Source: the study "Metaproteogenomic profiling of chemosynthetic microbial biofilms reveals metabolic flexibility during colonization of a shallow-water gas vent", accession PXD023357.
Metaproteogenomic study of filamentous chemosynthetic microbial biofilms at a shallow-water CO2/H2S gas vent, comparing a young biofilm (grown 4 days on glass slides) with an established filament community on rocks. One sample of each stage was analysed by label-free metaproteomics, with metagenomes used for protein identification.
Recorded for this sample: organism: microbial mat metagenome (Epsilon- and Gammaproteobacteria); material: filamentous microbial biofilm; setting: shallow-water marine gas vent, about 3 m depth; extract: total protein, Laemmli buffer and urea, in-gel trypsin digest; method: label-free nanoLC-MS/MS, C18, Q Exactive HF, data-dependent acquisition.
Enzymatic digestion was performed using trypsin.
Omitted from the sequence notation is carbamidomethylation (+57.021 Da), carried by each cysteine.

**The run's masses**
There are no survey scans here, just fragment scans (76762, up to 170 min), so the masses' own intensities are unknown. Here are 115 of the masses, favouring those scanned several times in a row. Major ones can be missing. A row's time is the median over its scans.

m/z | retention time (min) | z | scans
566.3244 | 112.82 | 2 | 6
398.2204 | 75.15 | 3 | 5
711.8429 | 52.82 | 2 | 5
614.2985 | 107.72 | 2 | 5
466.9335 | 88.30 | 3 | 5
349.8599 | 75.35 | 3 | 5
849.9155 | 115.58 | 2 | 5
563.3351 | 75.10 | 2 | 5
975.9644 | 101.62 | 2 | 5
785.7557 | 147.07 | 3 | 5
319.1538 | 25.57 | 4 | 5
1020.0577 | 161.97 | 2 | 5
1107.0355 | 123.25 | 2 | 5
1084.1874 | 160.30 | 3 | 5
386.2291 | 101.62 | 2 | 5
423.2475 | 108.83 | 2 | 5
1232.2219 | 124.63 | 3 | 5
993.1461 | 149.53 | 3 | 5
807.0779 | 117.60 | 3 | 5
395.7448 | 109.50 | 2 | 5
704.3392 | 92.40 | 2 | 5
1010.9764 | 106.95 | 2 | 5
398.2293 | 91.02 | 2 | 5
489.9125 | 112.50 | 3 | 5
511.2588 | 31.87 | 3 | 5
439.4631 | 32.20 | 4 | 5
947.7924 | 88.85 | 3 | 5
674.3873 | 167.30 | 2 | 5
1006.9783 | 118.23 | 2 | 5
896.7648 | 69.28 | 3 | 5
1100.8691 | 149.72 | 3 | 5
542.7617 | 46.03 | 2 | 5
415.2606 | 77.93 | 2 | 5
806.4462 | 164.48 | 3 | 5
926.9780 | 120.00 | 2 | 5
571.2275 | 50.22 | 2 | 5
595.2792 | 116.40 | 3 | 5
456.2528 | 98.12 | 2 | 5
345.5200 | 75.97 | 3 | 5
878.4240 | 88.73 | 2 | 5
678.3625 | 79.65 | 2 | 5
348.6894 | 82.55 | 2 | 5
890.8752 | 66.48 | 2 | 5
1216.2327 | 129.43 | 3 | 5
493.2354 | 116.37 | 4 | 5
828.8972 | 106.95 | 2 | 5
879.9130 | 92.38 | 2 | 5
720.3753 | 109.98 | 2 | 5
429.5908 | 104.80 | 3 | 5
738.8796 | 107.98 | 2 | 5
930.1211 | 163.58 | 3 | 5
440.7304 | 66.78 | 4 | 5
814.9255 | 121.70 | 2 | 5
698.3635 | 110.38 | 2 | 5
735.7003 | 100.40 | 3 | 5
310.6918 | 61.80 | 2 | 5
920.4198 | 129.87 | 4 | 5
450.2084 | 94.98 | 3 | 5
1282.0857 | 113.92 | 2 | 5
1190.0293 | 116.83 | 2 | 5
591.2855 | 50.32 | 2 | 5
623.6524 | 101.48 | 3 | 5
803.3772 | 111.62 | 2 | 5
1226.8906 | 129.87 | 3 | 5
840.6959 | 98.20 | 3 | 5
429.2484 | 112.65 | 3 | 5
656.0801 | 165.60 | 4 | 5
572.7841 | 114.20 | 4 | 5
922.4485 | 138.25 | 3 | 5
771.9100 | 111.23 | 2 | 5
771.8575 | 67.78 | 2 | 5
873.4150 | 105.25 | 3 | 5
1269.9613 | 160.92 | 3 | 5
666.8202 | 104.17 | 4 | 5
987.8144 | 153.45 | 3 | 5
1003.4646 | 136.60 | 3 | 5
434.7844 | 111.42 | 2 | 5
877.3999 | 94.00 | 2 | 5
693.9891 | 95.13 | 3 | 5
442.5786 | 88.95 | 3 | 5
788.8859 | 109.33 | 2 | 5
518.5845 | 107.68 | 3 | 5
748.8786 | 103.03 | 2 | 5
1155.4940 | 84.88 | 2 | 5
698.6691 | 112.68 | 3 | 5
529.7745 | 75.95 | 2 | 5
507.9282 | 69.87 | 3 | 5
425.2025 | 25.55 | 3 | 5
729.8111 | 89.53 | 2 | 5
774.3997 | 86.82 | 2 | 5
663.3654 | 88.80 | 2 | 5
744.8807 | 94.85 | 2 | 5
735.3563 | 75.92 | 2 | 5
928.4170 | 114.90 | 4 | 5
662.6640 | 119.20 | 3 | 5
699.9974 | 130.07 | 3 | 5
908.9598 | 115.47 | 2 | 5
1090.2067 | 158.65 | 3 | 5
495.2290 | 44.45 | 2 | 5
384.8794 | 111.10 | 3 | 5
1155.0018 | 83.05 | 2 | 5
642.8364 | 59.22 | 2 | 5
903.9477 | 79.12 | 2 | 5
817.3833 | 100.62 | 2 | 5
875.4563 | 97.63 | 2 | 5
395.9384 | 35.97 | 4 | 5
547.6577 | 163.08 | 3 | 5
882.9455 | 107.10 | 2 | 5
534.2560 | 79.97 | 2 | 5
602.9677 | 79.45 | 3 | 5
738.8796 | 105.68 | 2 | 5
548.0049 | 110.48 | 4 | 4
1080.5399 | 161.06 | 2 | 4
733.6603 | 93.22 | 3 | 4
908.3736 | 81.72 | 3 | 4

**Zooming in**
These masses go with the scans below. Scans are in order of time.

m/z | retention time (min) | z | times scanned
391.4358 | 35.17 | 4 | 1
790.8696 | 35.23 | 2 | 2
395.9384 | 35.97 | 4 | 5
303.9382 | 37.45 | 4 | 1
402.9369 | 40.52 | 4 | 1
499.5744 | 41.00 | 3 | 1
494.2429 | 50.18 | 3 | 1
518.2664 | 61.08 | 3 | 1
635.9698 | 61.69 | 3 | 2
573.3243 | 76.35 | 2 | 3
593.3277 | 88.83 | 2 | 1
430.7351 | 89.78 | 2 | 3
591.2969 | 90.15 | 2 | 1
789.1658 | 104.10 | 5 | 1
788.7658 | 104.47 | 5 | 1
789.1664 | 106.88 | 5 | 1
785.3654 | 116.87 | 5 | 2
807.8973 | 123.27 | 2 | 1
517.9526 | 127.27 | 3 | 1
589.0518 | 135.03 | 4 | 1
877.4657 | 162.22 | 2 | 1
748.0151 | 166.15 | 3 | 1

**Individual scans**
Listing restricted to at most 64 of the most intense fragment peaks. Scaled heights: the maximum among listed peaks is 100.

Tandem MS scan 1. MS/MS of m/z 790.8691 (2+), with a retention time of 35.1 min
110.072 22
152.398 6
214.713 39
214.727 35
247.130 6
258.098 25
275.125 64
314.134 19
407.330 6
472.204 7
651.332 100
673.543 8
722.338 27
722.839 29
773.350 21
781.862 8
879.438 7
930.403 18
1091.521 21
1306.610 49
Suggested sequence: HHGGTPDIDPNQHR (confidence 90%)
Interpreted peaks: {"imm. H": 110.072, "a(2)": 247.130, "b(2)": 275.125, "b(3)-H2O": 314.134, "b(5)-H2O": 472.204, "y(5)": 651.332, "y(13)++": 722.338, "y(13)++ 13C": 722.839, "precursor-H2O++": 781.862, "y(7)": 879.438, "b(9)": 930.403, "y(9)": 1091.521, "y(12)": 1306.610}

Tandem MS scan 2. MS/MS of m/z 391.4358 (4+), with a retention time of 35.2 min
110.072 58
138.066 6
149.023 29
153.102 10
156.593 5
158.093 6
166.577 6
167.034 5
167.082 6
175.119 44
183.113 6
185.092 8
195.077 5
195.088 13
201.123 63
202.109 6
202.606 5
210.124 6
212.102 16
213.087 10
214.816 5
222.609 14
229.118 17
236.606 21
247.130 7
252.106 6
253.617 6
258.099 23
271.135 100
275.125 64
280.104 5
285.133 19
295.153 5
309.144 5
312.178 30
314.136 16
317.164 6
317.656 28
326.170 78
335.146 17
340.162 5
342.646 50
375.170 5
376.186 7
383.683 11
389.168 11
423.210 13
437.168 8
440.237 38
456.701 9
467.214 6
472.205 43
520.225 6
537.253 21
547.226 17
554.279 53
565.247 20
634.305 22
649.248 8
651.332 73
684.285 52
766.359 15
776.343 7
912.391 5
Compared with scan 1, the neutral mass is about 18.01 Da lighter. The peaks in common include scan 1's b(2) and y(5). Moved by the same mass: that scan's b(9) to 912.391.
Suggested sequence: HHGGT[Dehydrated]PDIDPNQHR (confidence 90%)
Interpreted peaks: {"imm. H": 110.072, "b(2)++": 138.066, "y(2)++": 156.593, "y(1)-NH3": 158.093, "b(3)++": 166.577, "y(1)": 175.119, "PD-CO internal": 185.092, "b(4)++": 195.088, "DI-CO internal": 201.123, "PN internal": 212.102, "PD internal": 213.087, "DI internal": 229.118, "b(5)++": 236.606, "a(2)": 247.130, "b(2)": 275.125, "b(6)++": 285.133, "y(2)-NH3": 295.153, "y(2)": 312.178, "b(3)-H2O": 314.136, "y(5)-NH3++": 317.656, "y(5)++": 326.170, "HGGT[Dehydrated] internal": 335.146, "PNQ internal": 340.162, "b(7)++": 342.646, "b(11)+++": 375.170, "y(6)++": 383.683, "b(4)": 389.168, "y(3)-NH3": 423.210, "y(3)": 440.237, "b(9)++": 456.701, "b(5)": 472.205, "y(4)-NH3": 537.253, "y(4)": 554.279, "y(5)-NH3": 634.305, "y(5)": 651.332, "b(7)": 684.285, "y(6)": 766.359, "b(9)": 912.391}

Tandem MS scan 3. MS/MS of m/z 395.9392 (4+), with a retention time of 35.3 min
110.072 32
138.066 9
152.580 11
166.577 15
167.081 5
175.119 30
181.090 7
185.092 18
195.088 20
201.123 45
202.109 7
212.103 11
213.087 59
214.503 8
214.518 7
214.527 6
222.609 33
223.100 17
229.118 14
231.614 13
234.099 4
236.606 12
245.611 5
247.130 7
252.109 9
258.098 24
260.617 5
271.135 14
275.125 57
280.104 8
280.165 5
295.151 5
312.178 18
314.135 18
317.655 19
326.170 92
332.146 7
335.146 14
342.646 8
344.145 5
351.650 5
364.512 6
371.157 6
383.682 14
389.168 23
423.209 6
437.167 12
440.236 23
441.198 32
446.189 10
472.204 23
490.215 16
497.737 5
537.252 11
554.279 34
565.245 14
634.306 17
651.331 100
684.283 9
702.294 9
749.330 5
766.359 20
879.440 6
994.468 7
The same neutral mass as scan 1, in a different charge state and at about the same time. The peaks in common include scan 1's b(2), y(5) and y(7).
Suggested sequence: HHGGTPDIDPNQHR (confidence 99%)
Interpreted peaks: {"imm. H": 110.072, "b(2)++": 138.066, "b(3)++": 166.577, "y(1)": 175.119, "PD-CO internal": 185.092, "b(4)++": 195.088, "DI-CO internal": 201.123, "PN internal": 212.103, "PD internal": 213.087, "DI internal": 229.118, "b(5)-H2O++": 236.606, "b(5)++": 245.611, "a(2)": 247.130, "HGG internal": 252.109, "b(2)": 275.125, "y(2)-NH3": 295.151, "y(2)": 312.178, "b(3)-H2O": 314.135, "y(5)-NH3++": 317.655, "y(5)++": 326.170, "b(3)": 332.146, "b(7)-H2O++": 342.646, "DID internal": 344.145, "b(7)++": 351.650, "y(9)+++": 364.512, "b(4)-H2O": 371.157, "y(6)++": 383.682, "b(4)": 389.168, "y(3)-NH3": 423.209, "y(3)": 440.236, "PDID internal": 441.198, "b(5)-H2O": 472.204, "b(5)": 490.215, "y(8)++": 497.737, "y(4)-NH3": 537.252, "y(4)": 554.279, "y(5)-NH3": 634.306, "y(5)": 651.331, "b(7)-H2O": 684.283, "b(7)": 702.294, "y(6)-NH3": 749.330, "y(6)": 766.359, "y(7)": 879.440, "y(8)": 994.468}

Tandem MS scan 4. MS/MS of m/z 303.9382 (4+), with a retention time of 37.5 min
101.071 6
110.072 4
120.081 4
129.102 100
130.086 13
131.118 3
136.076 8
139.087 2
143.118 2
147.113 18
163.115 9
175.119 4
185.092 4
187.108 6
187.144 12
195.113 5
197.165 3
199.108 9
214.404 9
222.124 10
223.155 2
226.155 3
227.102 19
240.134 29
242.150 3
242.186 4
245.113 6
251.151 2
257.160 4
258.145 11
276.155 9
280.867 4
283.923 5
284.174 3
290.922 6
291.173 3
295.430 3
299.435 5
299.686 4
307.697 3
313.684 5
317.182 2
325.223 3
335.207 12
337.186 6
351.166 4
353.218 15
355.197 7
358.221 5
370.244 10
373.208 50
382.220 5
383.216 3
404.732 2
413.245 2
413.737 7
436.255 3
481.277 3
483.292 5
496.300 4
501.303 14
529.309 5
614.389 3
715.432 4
Suggested sequence: QKLQTLKPEK (confidence 99%)
Interpreted peaks: {"a(1)": 101.071, "b(2)-H2O++": 120.081, "y(1)-H2O": 129.102, "y(1)-NH3": 130.086, "y(1)": 147.113, "y(3)++": 187.108, "PE-CO internal": 199.108, "KP internal": 226.155, "PE internal": 227.102, "b(2)-NH3": 240.134, "y(4)-H2O++": 242.150, "KL internal": 242.186, "b(2)": 257.160, "y(2)-H2O": 258.145, "y(2)": 276.155, "b(5)-H2O++": 291.173, "precursor-H2O++++": 299.435, "precursor-H2O++++ 13C": 299.686, "y(5)++": 307.697, "b(3)-NH3": 353.218, "y(3)-H2O": 355.197, "y(6)++": 358.221, "b(3)": 370.244, "y(3)": 373.208, "y(7)-H2O++": 413.245, "y(7)-NH3++": 413.737, "b(4)-NH3": 481.277, "y(4)-H2O": 483.292, "y(4)": 501.303, "y(5)": 614.389, "y(6)": 715.432}

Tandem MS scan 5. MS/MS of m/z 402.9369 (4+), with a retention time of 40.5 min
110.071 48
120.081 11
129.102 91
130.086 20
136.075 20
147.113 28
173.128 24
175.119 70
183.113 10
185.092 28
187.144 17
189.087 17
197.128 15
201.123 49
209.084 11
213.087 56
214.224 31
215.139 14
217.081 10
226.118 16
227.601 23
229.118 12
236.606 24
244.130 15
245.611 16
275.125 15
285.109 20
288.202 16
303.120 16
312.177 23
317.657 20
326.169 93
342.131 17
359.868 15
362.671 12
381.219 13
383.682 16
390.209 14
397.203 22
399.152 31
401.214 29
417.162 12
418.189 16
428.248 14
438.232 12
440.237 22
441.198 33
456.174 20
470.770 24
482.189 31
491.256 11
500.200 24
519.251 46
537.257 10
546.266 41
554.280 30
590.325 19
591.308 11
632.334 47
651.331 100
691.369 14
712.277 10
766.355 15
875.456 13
Against scan 3, the neutral mass is about 27.99 Da heavier. The peaks in common include scan 3's y(1), y(2), y(3), y(4), y(5), y(5)++, y(6) and y(6)++. Shifted by that mass, divided by the ion's charge: that scan's b(2) to 303.120, b(4) to 417.162, b(4)++ to 209.084.
Suggested sequence: [Formyl]-HHGGTPDIDPNQHR (confidence 80%)
Interpreted peaks: {"imm. H": 110.071, "y(1)": 175.119, "b(4)++": 209.084, "a(2)": 275.125, "b(2)-H2O": 285.109, "b(2)": 303.120, "y(2)": 312.177, "y(5)-NH3++": 317.657, "y(5)++": 326.169, "b(3)-H2O": 342.131, "y(6)++": 383.682, "b(4)-H2O": 399.152, "b(4)": 417.162, "y(3)": 440.237, "PDID internal": 441.198, "b(5)-H2O": 500.200, "y(4)-NH3": 537.257, "y(9)++": 546.266, "y(4)": 554.280, "y(5)": 651.331, "b(7)-H2O": 712.277, "y(6)": 766.355}

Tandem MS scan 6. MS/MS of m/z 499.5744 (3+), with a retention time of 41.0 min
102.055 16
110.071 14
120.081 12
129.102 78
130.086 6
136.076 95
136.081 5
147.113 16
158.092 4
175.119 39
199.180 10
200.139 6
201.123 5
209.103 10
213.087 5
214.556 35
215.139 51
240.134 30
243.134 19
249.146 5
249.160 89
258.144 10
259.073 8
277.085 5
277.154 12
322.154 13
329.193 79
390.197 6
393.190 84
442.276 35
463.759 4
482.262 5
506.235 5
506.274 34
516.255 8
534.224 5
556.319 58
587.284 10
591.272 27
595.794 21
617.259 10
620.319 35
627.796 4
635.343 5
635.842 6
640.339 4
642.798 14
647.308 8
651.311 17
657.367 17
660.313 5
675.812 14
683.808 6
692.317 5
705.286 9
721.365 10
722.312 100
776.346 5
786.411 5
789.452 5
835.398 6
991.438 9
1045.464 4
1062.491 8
Suggested sequence: LEKEM[Oxidation]ETNIAM[Oxidation]R (confidence 99%)
Interpreted peaks: {"imm. E": 102.055, "y(1)-NH3": 158.092, "y(1)": 175.119, "a(2)": 215.139, "b(2)": 243.134, "y(2)": 322.154, "y(3)-CH4SO": 329.193, "y(3)": 393.190, "y(4)-CH4SO": 442.276, "b(4)-H2O": 482.262, "y(4)": 506.274, "EKEM[Oxidation] internal": 534.224, "y(5)-CH4SO": 556.319, "y(10)-CH4SO++": 595.794, "y(5)": 620.319, "y(10)++": 627.796, "b(5)": 647.308, "y(6)-CH4SO": 657.367, "y(11)-CH4SO++": 660.313, "y(11)-NH3++": 683.808, "y(11)++": 692.317, "y(6)": 721.365, "b(6)": 776.346, "y(7)-CH4SO": 786.411, "b(8)": 991.438, "y(9)-CH4SO": 1062.491}

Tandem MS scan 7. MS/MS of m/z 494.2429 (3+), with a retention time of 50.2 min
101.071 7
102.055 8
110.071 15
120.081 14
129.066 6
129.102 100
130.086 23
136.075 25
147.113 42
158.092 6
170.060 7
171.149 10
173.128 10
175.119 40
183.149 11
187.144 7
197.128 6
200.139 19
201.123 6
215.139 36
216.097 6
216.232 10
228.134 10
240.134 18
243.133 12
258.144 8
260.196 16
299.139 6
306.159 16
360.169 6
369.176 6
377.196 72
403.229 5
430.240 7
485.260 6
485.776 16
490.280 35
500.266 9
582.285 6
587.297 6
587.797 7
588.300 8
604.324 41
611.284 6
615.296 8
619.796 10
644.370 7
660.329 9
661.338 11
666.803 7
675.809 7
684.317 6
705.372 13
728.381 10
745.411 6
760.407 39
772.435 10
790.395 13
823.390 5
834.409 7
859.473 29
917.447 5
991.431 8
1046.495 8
Against scan 6, this peptide measures about 15.99 Da lighter. Recurring here: scan 6's b(2), b(8) and y(1). Moved by the same mass: scan 6's y(2) to 306.159, y(3) to 377.196, y(4) to 490.280, y(5) to 604.324, y(6) to 705.372.
Suggested sequence: LEKEM[Oxidation]ETNIAMR (confidence 99%)
Interpreted peaks: {"imm. E": 102.055, "y(1)-NH3": 158.092, "y(1)": 175.119, "a(2)": 215.139, "b(2)": 243.133, "y(2)": 306.159, "y(3)-NH3": 360.169, "y(3)": 377.196, "y(4)": 490.280, "b(4)": 500.266, "y(5)-NH3": 587.297, "y(10)-CH4SO++": 587.797, "y(10)-CH4SO++ 13C": 588.300, "y(5)": 604.324, "y(10)-NH3++": 611.284, "y(10)++": 619.796, "y(11)-NH3++": 675.809, "y(11)++": 684.317, "y(6)": 705.372, "y(7)": 834.409, "y(8)-CH4SO": 917.447, "b(8)": 991.431, "y(9)-CH4SO": 1046.495}

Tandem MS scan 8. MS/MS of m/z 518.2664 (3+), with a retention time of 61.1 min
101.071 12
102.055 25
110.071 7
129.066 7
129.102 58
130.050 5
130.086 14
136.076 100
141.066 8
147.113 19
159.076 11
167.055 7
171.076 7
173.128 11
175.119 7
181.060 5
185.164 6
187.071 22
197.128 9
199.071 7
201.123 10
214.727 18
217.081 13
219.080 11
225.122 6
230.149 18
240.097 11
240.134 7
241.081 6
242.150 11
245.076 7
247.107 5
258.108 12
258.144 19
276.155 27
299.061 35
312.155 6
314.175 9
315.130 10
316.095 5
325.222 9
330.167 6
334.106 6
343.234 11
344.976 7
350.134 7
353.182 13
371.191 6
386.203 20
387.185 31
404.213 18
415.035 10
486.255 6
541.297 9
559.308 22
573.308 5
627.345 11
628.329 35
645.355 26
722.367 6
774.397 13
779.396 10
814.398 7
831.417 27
Suggested sequence: TKLSEYGEQLQEK (confidence 99%)
Interpreted peaks: {"imm. Q": 101.071, "imm. E": 102.055, "y(1)-H2O": 129.102, "y(1)-NH3": 130.086, "imm. Y": 136.076, "y(1)": 147.113, "GE-CO internal": 159.076, "LS-CO internal": 173.128, "GE internal": 187.071, "SE-H2O internal": 199.071, "LS internal": 201.123, "SE internal": 217.081, "b(2)": 230.149, "EQ-H2O internal": 240.097, "QL internal": 242.150, "EQ internal": 258.108, "y(2)-H2O": 258.144, "y(2)": 276.155, "LSE-H2O internal": 312.155, "y(5)-H2O++": 314.175, "GEQ internal": 315.130, "b(3)-H2O": 325.222, "LSE internal": 330.167, "b(3)": 343.234, "EYG internal": 350.134, "EQL-H2O internal": 353.182, "EQL internal": 371.191, "y(3)-H2O": 386.203, "y(3)-NH3": 387.185, "y(3)": 404.213, "b(5)-H2O": 541.297, "b(5)": 559.308, "y(5)-H2O": 627.345, "y(5)-NH3": 628.329, "y(5)": 645.355, "b(6)": 722.367, "y(6)": 774.397, "b(7)": 779.396, "y(7)-NH3": 814.398, "y(7)": 831.417}

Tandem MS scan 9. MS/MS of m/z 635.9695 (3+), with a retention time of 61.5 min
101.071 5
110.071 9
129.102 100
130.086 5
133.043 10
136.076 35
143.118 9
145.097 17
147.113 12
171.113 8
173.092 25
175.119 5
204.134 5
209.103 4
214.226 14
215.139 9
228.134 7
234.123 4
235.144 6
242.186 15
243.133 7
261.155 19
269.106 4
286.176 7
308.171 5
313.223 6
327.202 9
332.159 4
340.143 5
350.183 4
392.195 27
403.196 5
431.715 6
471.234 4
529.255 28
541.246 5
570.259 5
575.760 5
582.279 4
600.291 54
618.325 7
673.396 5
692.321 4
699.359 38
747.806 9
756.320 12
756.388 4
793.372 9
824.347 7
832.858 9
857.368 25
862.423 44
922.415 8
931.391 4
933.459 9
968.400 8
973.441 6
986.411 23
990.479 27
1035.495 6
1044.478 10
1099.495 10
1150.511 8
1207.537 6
Suggested sequence: LRDFAEN[Ammonia-loss]SGAYVAHMGGK (confidence 65%)
Interpreted peaks: {"imm. H": 110.071, "y(1)-H2O": 129.102, "y(1)-NH3": 130.086, "imm. Y": 136.076, "VA-CO internal": 143.118, "y(1)": 147.113, "VA internal": 171.113, "y(2)": 204.134, "AH internal": 209.103, "y(3)": 261.155, "HM internal": 269.106, "VAH internal": 308.171, "AHM internal": 340.143, "y(7)++": 350.183, "y(4)": 392.195, "y(8)++": 431.715, "YVAH internal": 471.234, "y(5)": 529.255, "y(6)": 600.291, "y(7)": 699.359, "y(8)": 862.423, "y(9)": 933.459, "b(9)": 973.441, "y(10)": 990.479, "b(10)": 1044.478, "b(11)": 1207.537}

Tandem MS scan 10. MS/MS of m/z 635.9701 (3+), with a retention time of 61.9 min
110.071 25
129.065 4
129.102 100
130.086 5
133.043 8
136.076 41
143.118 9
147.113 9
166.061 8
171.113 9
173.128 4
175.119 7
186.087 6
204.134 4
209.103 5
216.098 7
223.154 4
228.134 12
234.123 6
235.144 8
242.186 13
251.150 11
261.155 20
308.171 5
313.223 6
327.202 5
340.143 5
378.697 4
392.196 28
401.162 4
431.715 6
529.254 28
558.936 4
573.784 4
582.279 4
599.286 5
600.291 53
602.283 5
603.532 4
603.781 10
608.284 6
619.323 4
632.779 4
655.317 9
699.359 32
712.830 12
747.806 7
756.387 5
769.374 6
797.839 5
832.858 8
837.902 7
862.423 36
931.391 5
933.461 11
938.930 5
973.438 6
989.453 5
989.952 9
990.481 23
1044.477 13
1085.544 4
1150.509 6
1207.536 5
Suggested sequence: LRDFAEN[Ammonia-loss]SGAYVAHMGGK (confidence 65%)
Interpreted peaks: {"imm. H": 110.071, "GA internal": 129.065, "y(1)-H2O": 129.102, "y(1)-NH3": 130.086, "imm. Y": 136.076, "VA-CO internal": 143.118, "y(1)": 147.113, "VA internal": 171.113, "y(2)": 204.134, "AH internal": 209.103, "SGA internal": 216.098, "y(3)": 261.155, "VAH internal": 308.171, "AHM internal": 340.143, "y(4)": 392.196, "y(8)++": 431.715, "y(5)": 529.254, "y(6)": 600.291, "y(7)": 699.359, "y(8)": 862.423, "y(9)": 933.461, "b(9)": 973.438, "y(10)": 990.481, "b(10)": 1044.477, "b(11)": 1207.536}

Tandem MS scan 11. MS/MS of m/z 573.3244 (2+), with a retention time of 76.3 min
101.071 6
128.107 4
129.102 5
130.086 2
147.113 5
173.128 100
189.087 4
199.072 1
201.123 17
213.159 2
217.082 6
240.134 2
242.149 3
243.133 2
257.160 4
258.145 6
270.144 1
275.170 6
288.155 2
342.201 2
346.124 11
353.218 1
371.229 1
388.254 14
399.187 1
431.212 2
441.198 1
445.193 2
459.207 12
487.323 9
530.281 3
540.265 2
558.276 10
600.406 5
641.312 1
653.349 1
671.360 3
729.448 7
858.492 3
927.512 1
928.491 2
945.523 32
Suggested sequence: TVSEEIVLQK (confidence 99%)
Interpreted peaks: {"imm. Q": 101.071, "y(1)-H2O": 129.102, "y(1)-NH3": 130.086, "y(1)": 147.113, "a(2)": 173.128, "SE-CO internal": 189.087, "SE-H2O internal": 199.072, "b(2)": 201.123, "IV internal": 213.159, "SE internal": 217.082, "LQ internal": 242.149, "EI internal": 243.133, "y(2)-H2O": 257.160, "y(2)-NH3": 258.145, "b(3)-H2O": 270.144, "y(2)": 275.170, "b(3)": 288.155, "EIV internal": 342.201, "SEE internal": 346.124, "y(3)-NH3": 371.229, "y(3)": 388.254, "b(4)-H2O": 399.187, "VSEE internal": 445.193, "SEEI internal": 459.207, "y(4)": 487.323, "y(5)": 600.406, "b(6)-H2O": 641.312, "y(6)": 729.448, "y(7)": 858.492, "y(8)-H2O": 927.512, "y(8)-NH3": 928.491, "y(8)": 945.523}

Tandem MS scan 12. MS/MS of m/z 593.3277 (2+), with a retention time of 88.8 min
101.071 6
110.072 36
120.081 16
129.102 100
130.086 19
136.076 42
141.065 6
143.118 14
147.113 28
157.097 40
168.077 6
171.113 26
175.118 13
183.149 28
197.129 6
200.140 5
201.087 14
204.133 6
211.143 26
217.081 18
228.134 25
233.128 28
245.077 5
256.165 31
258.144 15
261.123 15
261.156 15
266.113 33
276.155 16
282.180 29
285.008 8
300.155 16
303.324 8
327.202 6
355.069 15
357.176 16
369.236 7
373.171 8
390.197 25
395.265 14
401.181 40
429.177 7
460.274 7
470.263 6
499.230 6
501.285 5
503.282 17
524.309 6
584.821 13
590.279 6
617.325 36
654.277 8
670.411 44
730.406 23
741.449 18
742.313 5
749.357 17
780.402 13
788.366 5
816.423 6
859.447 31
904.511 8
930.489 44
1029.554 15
Suggested sequence: GVVAEINLNEK (confidence 99%)
Interpreted peaks: {"a(2)": 129.102, "y(1)-NH3": 130.086, "y(1)": 147.113, "b(2)": 157.097, "b(3)": 256.165, "y(2)-H2O": 258.144, "y(2)": 276.155, "VAE internal": 300.155, "b(4)": 327.202, "EIN internal": 357.176, "y(3)-NH3": 373.171, "y(3)": 390.197, "EINL internal": 470.263, "y(4)": 503.282, "y(5)": 617.325, "y(6)": 730.406, "y(7)": 859.447, "y(8)": 930.489, "y(9)": 1029.554}

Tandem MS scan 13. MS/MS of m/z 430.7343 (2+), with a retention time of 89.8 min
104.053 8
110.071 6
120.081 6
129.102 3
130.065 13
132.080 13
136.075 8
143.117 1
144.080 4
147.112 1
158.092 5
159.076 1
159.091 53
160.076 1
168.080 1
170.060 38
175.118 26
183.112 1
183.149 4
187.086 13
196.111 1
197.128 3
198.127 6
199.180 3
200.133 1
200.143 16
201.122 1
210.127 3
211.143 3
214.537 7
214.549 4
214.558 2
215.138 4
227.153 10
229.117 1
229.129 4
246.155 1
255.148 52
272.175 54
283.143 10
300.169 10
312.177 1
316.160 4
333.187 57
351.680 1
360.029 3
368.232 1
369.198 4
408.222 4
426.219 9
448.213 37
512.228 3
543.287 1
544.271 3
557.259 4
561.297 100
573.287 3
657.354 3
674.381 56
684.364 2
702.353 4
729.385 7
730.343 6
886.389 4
Suggested sequence: WLIDSAR (confidence 98%)
Interpreted peaks: {"y(1)-NH3": 158.092, "SA internal": 159.076, "imm. W": 159.091, "y(1)": 175.118, "ID-CO internal": 201.122, "ID internal": 229.117, "y(2)-NH3": 229.129, "y(2)": 246.155, "a(2)": 272.175, "b(2)": 300.169, "y(3)-NH3": 316.160, "y(3)": 333.187, "y(4)": 448.213, "y(5)-H2O": 543.287, "y(5)-NH3": 544.271, "y(5)": 561.297, "y(6)-NH3": 657.354, "y(6)": 674.381}

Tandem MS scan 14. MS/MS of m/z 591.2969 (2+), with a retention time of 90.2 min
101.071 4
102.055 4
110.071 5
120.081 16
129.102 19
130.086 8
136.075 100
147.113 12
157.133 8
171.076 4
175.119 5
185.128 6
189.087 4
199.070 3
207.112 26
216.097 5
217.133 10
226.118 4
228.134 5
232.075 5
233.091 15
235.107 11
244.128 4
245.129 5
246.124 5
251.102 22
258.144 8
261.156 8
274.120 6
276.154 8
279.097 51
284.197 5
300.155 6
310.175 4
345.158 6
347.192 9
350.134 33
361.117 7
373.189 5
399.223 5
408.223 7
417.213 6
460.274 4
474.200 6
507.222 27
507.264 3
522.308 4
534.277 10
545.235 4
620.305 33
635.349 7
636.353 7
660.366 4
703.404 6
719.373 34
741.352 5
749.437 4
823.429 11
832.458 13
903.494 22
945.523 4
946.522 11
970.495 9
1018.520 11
Suggested sequence: YDALVICAEK (confidence 99%)
Interpreted peaks: {"imm. E": 102.055, "y(1)-H2O": 129.102, "y(1)-NH3": 130.086, "imm. Y": 136.075, "y(1)": 147.113, "AL-CO internal": 157.133, "AL internal": 185.128, "CA internal": 232.075, "a(2)": 251.102, "y(2)-H2O": 258.144, "IC internal": 274.120, "y(2)": 276.154, "b(2)": 279.097, "ALV internal": 284.197, "DAL internal": 300.155, "ICA internal": 345.158, "y(3)": 347.192, "b(3)": 350.134, "CAE internal": 361.117, "VIC internal": 373.189, "DALV internal": 399.223, "y(7)-NH3++": 408.223, "ICAE internal": 474.200, "y(4)": 507.222, "y(5)": 620.305, "y(6)": 719.373, "y(7)": 832.458, "y(8)": 903.494, "y(9)": 1018.520}

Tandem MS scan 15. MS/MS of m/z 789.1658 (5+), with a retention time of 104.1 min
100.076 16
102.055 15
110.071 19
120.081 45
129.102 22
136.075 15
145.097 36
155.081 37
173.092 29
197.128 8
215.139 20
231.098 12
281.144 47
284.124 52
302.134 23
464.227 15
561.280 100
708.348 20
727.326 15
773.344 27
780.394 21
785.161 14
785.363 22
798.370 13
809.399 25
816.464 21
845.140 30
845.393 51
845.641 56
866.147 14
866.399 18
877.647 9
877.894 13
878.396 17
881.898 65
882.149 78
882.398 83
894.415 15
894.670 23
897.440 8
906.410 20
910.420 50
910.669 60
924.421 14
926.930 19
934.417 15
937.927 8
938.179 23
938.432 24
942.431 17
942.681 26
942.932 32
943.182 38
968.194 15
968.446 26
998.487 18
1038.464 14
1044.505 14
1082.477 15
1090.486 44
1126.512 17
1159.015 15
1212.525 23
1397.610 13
Suggested sequence: ATEIM[Oxidation]GGDFTKENLVHPNDDVNKGQSSNDTFPTGMR at M+3 (confidence 85%)
Interpreted peaks: {"imm. E": 102.055, "imm. H": 110.071, "imm. F": 120.081, "a(2)": 145.097, "b(2)-H2O": 155.081, "b(2)": 173.092, "y(5)++": 281.144, "b(3)-H2O": 284.124, "b(3)": 302.134, "y(4)": 464.227, "y(5)": 561.280, "y(6)": 708.348, "y(20)+++": 727.326, "precursor-NH3^5": 785.161, "precursor-NH3^5 13C": 785.363, "y(7)": 809.399, "y(8)-H2O": 906.410, "y(8)": 924.421, "y(9)": 1038.464, "y(20)++": 1090.486, "y(31)+++": 1126.512, "y(21)++": 1159.015, "y(11)": 1212.525, "y(13)": 1397.610}

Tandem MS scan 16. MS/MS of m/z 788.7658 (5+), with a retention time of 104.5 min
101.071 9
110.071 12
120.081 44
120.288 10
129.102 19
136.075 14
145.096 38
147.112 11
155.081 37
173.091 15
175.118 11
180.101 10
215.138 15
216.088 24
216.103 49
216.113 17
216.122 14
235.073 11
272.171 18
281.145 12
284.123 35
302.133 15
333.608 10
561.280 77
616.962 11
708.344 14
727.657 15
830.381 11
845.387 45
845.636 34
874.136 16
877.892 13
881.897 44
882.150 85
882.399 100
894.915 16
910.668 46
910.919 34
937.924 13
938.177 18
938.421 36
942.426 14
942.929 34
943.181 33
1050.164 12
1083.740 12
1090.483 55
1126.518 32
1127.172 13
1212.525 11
Suggested sequence: ATEIM[Oxidation]GGDFTKENLVHPNDDVNKGQSSNDTFPTGMR at M+1 (confidence 85%)
Interpreted peaks: {"imm. Q": 101.071, "imm. H": 110.071, "imm. F": 120.081, "a(2)": 145.096, "b(2)-H2O": 155.081, "b(2)": 173.091, "y(1)": 175.118, "y(5)++": 281.145, "b(3)-H2O": 284.123, "b(3)": 302.133, "y(5)": 561.280, "y(6)": 708.344, "y(28)+++": 1050.164, "y(20)++": 1090.483, "y(31)+++": 1126.518, "y(11)": 1212.525}

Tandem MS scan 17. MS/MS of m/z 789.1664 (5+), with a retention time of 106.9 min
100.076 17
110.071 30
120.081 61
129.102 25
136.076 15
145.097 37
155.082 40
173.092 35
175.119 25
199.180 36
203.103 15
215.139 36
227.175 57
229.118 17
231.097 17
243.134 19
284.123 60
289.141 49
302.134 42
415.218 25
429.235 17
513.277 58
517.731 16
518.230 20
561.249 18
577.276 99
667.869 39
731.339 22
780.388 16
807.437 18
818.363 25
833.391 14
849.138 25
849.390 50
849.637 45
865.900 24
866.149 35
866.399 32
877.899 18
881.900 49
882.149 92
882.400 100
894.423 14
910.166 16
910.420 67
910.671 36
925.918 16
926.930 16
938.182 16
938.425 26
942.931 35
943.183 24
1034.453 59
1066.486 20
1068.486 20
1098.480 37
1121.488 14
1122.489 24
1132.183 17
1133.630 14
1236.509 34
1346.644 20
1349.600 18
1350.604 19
Suggested sequence: ATEIMGGDFTKENLVHPNDDVNKGQSSNDTFPTGM[Oxidation]R at M+3 (confidence 55%)
Interpreted peaks: {"imm. H": 110.071, "imm. F": 120.081, "a(2)": 145.097, "b(2)-H2O": 155.082, "b(2)": 173.092, "y(1)": 175.119, "b(3)-H2O": 284.123, "y(5)++": 289.141, "b(3)": 302.134, "b(4)": 415.218, "y(5)-CH4SO": 513.277, "y(5)": 577.276, "y(20)-CH4SO++": 1066.486, "y(20)++": 1098.480, "y(13)-CH4SO": 1349.600, "y(13)-CH4SO 13C": 1350.604}

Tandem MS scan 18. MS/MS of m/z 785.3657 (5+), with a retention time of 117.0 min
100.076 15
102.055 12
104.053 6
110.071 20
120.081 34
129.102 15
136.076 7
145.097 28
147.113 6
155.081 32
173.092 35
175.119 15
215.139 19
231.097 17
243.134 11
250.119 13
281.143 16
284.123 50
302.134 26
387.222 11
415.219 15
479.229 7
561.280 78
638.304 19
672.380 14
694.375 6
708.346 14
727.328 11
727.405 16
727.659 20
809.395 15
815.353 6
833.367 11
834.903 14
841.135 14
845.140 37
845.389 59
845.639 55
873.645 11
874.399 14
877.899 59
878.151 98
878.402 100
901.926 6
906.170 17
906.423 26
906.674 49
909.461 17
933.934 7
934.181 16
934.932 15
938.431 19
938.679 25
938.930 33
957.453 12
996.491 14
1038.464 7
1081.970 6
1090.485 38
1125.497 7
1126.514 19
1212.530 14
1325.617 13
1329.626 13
Suggested sequence: ATEIMGGDFTKENLVHPNDDVNKGQSSNDTFPTGMR (confidence 90%)
Interpreted peaks: {"imm. E": 102.055, "imm. M": 104.053, "imm. H": 110.071, "imm. F": 120.081, "a(2)": 145.097, "b(2)-H2O": 155.081, "b(2)": 173.092, "y(1)": 175.119, "y(5)++": 281.143, "b(3)-H2O": 284.123, "b(3)": 302.134, "a(4)": 387.222, "b(4)": 415.219, "y(5)": 561.280, "y(6)": 708.346, "y(20)+++": 727.328, "y(20)+++ 13C": 727.659, "y(7)": 809.395, "y(9)": 1038.464, "y(20)-NH3++": 1081.970, "y(20)++": 1090.485, "y(10)": 1125.497, "y(31)+++": 1126.514, "y(11)": 1212.530}

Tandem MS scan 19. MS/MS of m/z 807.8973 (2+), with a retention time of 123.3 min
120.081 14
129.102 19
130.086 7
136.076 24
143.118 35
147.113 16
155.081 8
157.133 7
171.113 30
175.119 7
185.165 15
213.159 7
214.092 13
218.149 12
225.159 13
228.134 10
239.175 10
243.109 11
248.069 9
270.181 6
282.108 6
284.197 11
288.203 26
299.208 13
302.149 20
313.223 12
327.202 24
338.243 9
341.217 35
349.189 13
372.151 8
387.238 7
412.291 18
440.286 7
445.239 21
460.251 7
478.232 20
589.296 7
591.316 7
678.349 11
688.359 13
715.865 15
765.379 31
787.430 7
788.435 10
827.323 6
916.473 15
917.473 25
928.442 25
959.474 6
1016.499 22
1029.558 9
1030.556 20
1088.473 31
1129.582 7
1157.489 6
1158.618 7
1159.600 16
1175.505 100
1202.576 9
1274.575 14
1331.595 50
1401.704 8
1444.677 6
Suggested sequence: GIIGVSCYSSIEMAK (confidence 99%)
Interpreted peaks: {"y(1)-H2O": 129.102, "y(1)-NH3": 130.086, "imm. Y": 136.076, "a(2)": 143.118, "y(1)": 147.113, "b(2)": 171.113, "y(2)": 218.149, "SC internal": 248.069, "IGV internal": 270.181, "b(3)": 284.197, "a(4)": 313.223, "b(4)": 341.217, "y(3)": 349.189, "a(5)": 412.291, "b(5)": 440.286, "y(4)": 478.232, "y(5)": 591.316, "y(6)": 678.349, "y(7)": 765.379, "y(8)": 928.442, "y(9)": 1088.473, "y(10)-H2O": 1157.489, "y(10)": 1175.505, "y(11)": 1274.575, "y(12)": 1331.595, "y(13)": 1444.677}
Likely interfering peptide: IVNQEIEVVEGDIR, charge 2, m/z 806.93; its peaks: y(1) 175.119, b(2) 213.159, y(2) 288.203, b(3) 327.202, y(4) 460.251, y(5) 589.296, y(6) 688.359, y(7) 787.430, y(8) 916.473, y(9) 1029.558

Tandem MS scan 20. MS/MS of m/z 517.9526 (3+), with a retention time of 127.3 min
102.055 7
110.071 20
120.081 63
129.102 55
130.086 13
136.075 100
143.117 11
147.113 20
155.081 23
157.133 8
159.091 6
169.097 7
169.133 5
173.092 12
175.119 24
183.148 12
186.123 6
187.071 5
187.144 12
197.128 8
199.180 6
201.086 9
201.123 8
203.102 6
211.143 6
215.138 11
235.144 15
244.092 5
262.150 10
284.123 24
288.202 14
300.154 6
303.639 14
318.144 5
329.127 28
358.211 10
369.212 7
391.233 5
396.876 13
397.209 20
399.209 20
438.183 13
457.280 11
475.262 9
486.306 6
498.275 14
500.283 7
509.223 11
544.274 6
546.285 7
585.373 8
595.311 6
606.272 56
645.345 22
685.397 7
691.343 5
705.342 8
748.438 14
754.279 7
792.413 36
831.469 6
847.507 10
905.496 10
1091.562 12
Suggested sequence: VYKPLFVVPACMK (confidence 98%)
Interpreted peaks: {"imm. F": 120.081, "y(1)-H2O": 129.102, "y(1)-NH3": 130.086, "imm. Y": 136.075, "y(1)": 147.113, "a(2)": 235.144, "y(5)++": 303.639, "PAC internal": 329.127, "PLF internal": 358.211, "b(3)": 391.233, "y(3)": 438.183, "PLFV internal": 457.280, "KPLF internal": 486.306, "y(4)": 509.223, "y(5)": 606.272, "y(6)": 705.342, "b(6)": 748.438, "b(7)": 847.507}

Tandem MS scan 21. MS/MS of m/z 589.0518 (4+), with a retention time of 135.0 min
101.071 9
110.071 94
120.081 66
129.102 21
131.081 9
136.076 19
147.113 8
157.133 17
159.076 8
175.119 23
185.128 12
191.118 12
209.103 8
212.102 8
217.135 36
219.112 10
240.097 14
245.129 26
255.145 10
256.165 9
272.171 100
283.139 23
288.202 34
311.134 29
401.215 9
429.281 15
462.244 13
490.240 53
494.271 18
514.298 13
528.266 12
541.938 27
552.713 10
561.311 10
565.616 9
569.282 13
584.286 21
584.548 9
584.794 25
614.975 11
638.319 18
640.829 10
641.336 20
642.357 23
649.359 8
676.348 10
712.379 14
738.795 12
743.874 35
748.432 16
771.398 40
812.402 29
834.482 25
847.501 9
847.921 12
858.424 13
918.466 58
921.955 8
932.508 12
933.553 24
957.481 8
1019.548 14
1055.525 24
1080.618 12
Suggested sequence: QGAALAFAHGFNIHFEQIT[Formyl]PR (confidence 90%)
Interpreted peaks: {"a(1)": 101.071, "imm. H": 110.071, "imm. F": 120.081, "AL-CO internal": 157.133, "y(1)": 175.119, "AL internal": 185.128, "AF-CO internal": 191.118, "AH internal": 209.103, "AF internal": 219.112, "b(3)-NH3": 240.097, "y(2)-NH3": 255.145, "AAL internal": 256.165, "y(2)": 272.171, "b(4)-NH3": 311.134, "y(3)": 401.215, "b(6)-H2O": 494.271, "y(4)": 514.298, "y(8)++": 528.266, "y(13)+++": 541.938, "y(14)+++": 565.616, "b(12)-H2O++": 584.286, "precursor-H2O++++": 584.548, "precursor-NH3++++": 584.794, "y(16)+++": 638.319, "b(13)-H2O++": 640.829, "b(7)-H2O": 641.336, "y(5)": 642.357, "b(8)-H2O": 712.379, "y(12)++": 743.874, "y(6)": 771.398, "y(13)++": 812.402, "y(14)++": 847.921, "y(7)": 918.466, "y(8)": 1055.525}

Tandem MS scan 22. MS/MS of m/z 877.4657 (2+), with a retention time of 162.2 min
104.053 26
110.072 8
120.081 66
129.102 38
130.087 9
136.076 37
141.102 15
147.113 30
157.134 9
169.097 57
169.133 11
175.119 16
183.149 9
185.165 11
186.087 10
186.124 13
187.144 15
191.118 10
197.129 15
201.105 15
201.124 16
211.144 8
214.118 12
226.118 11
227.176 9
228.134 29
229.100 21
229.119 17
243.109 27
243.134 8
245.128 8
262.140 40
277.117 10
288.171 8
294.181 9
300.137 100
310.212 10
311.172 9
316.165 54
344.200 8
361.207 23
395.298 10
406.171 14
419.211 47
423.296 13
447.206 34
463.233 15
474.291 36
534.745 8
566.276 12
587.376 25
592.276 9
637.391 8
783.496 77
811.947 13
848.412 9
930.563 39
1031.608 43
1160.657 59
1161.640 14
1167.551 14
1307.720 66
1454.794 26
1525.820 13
Suggested sequence: MPAFFETFPVILVDK (confidence 99%)
Interpreted peaks: {"imm. M": 104.053, "imm. F": 120.081, "y(1)-H2O": 129.102, "y(1)-NH3": 130.087, "PA-CO internal": 141.102, "y(1)": 147.113, "PA internal": 169.097, "PV-CO internal": 169.133, "PV internal": 197.129, "a(2)": 201.105, "IL internal": 227.176, "b(2)": 229.100, "FP internal": 245.128, "y(2)": 262.140, "FE internal": 277.117, "b(3)": 300.137, "PVI internal": 310.212, "PAF internal": 316.165, "y(3)": 361.207, "a(4)": 419.211, "PVIL internal": 423.296, "b(4)": 447.206, "PAFF internal": 463.233, "y(4)": 474.291, "y(5)": 587.376, "PAFFE internal": 592.276, "PVILVD internal": 637.391, "y(7)": 783.496, "y(14)++": 811.947, "y(8)": 930.563, "y(9)": 1031.608, "y(10)": 1160.657, "b(10)": 1167.551, "y(11)": 1307.720, "y(12)": 1454.794, "y(13)": 1525.820}

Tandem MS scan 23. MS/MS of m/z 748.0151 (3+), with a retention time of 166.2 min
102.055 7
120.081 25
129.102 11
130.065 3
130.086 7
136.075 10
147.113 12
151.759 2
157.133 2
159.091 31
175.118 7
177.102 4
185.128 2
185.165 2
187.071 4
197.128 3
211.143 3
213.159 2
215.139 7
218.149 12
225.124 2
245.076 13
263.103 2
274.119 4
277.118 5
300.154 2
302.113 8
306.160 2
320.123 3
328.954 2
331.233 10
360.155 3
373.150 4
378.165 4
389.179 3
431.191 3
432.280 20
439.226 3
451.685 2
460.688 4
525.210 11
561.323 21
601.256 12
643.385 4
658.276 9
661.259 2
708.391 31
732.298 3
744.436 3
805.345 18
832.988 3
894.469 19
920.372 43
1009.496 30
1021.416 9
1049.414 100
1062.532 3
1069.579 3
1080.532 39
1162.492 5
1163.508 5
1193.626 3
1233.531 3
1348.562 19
Suggested sequence: EARDEGFDEIADWFETLAK (confidence 99%)
Interpreted peaks: {"a(1)": 102.055, "imm. F": 120.081, "y(1)-H2O": 129.102, "y(1)-NH3": 130.086, "y(1)": 147.113, "IA-CO internal": 157.133, "imm. W": 159.091, "IA internal": 185.128, "EG internal": 187.071, "TL-H2O internal": 197.128, "TL internal": 215.139, "y(2)": 218.149, "DE internal": 245.076, "FD internal": 263.103, "DW-CO internal": 274.119, "FE internal": 277.118, "IAD internal": 300.154, "DW internal": 302.113, "GFD internal": 320.123, "y(3)": 331.233, "FET-H2O internal": 360.155, "ADW internal": 373.150, "FET internal": 378.165, "y(4)": 432.280, "y(7)-NH3++": 439.226, "b(8)-H2O++": 451.685, "b(8)++": 460.688, "b(9)++": 525.210, "y(5)": 561.323, "b(5)": 601.256, "b(6)": 658.276, "y(6)": 708.391, "b(7)": 805.345, "y(7)": 894.469, "b(8)": 920.372, "y(8)": 1009.496, "a(9)": 1021.416, "b(9)": 1049.414, "y(9)": 1080.532, "b(10)": 1162.492, "y(10)": 1193.626, "b(11)": 1233.531, "b(12)": 1348.562}

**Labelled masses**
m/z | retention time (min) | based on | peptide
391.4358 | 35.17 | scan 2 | HHGGT[Dehydrated]PDIDPNQHR
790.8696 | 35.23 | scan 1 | HHGGTPDIDPNQHR
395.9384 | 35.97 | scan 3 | HHGGTPDIDPNQHR
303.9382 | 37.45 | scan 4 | QKLQTLKPEK
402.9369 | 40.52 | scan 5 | [Formyl]-HHGGTPDIDPNQHR (uncertain)
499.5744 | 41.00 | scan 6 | LEKEM[Oxidation]ETNIAM[Oxidation]R
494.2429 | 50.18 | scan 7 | LEKEM[Oxidation]ETNIAMR
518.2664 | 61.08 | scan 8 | TKLSEYGEQLQEK
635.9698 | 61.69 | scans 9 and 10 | LRDFAEN[Ammonia-loss]SGAYVAHMGGK (uncertain)
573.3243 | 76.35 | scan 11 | TVSEEIVLQK
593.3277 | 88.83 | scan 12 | GVVAEINLNEK
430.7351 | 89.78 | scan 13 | WLIDSAR
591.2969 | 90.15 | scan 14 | YDALVICAEK
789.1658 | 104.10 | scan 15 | ATEIM[Oxidation]GGDFTKENLVHPNDDVNKGQSSNDTFPTGMR at M+3
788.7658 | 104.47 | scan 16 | ATEIM[Oxidation]GGDFTKENLVHPNDDVNKGQSSNDTFPTGMR at M+1
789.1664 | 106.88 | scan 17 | ATEIMGGDFTKENLVHPNDDVNKGQSSNDTFPTGM[Oxidation]R at M+3 (uncertain)
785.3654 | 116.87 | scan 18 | ATEIMGGDFTKENLVHPNDDVNKGQSSNDTFPTGMR
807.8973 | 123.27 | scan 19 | GIIGVSCYSSIEMAK
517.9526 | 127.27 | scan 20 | VYKPLFVVPACMK
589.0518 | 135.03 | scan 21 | QGAALAFAHGFNIHFEQIT[Formyl]PR
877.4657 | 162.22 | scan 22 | MPAFFETFPVILVDK
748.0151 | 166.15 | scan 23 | EARDEGFDEIADWFETLAK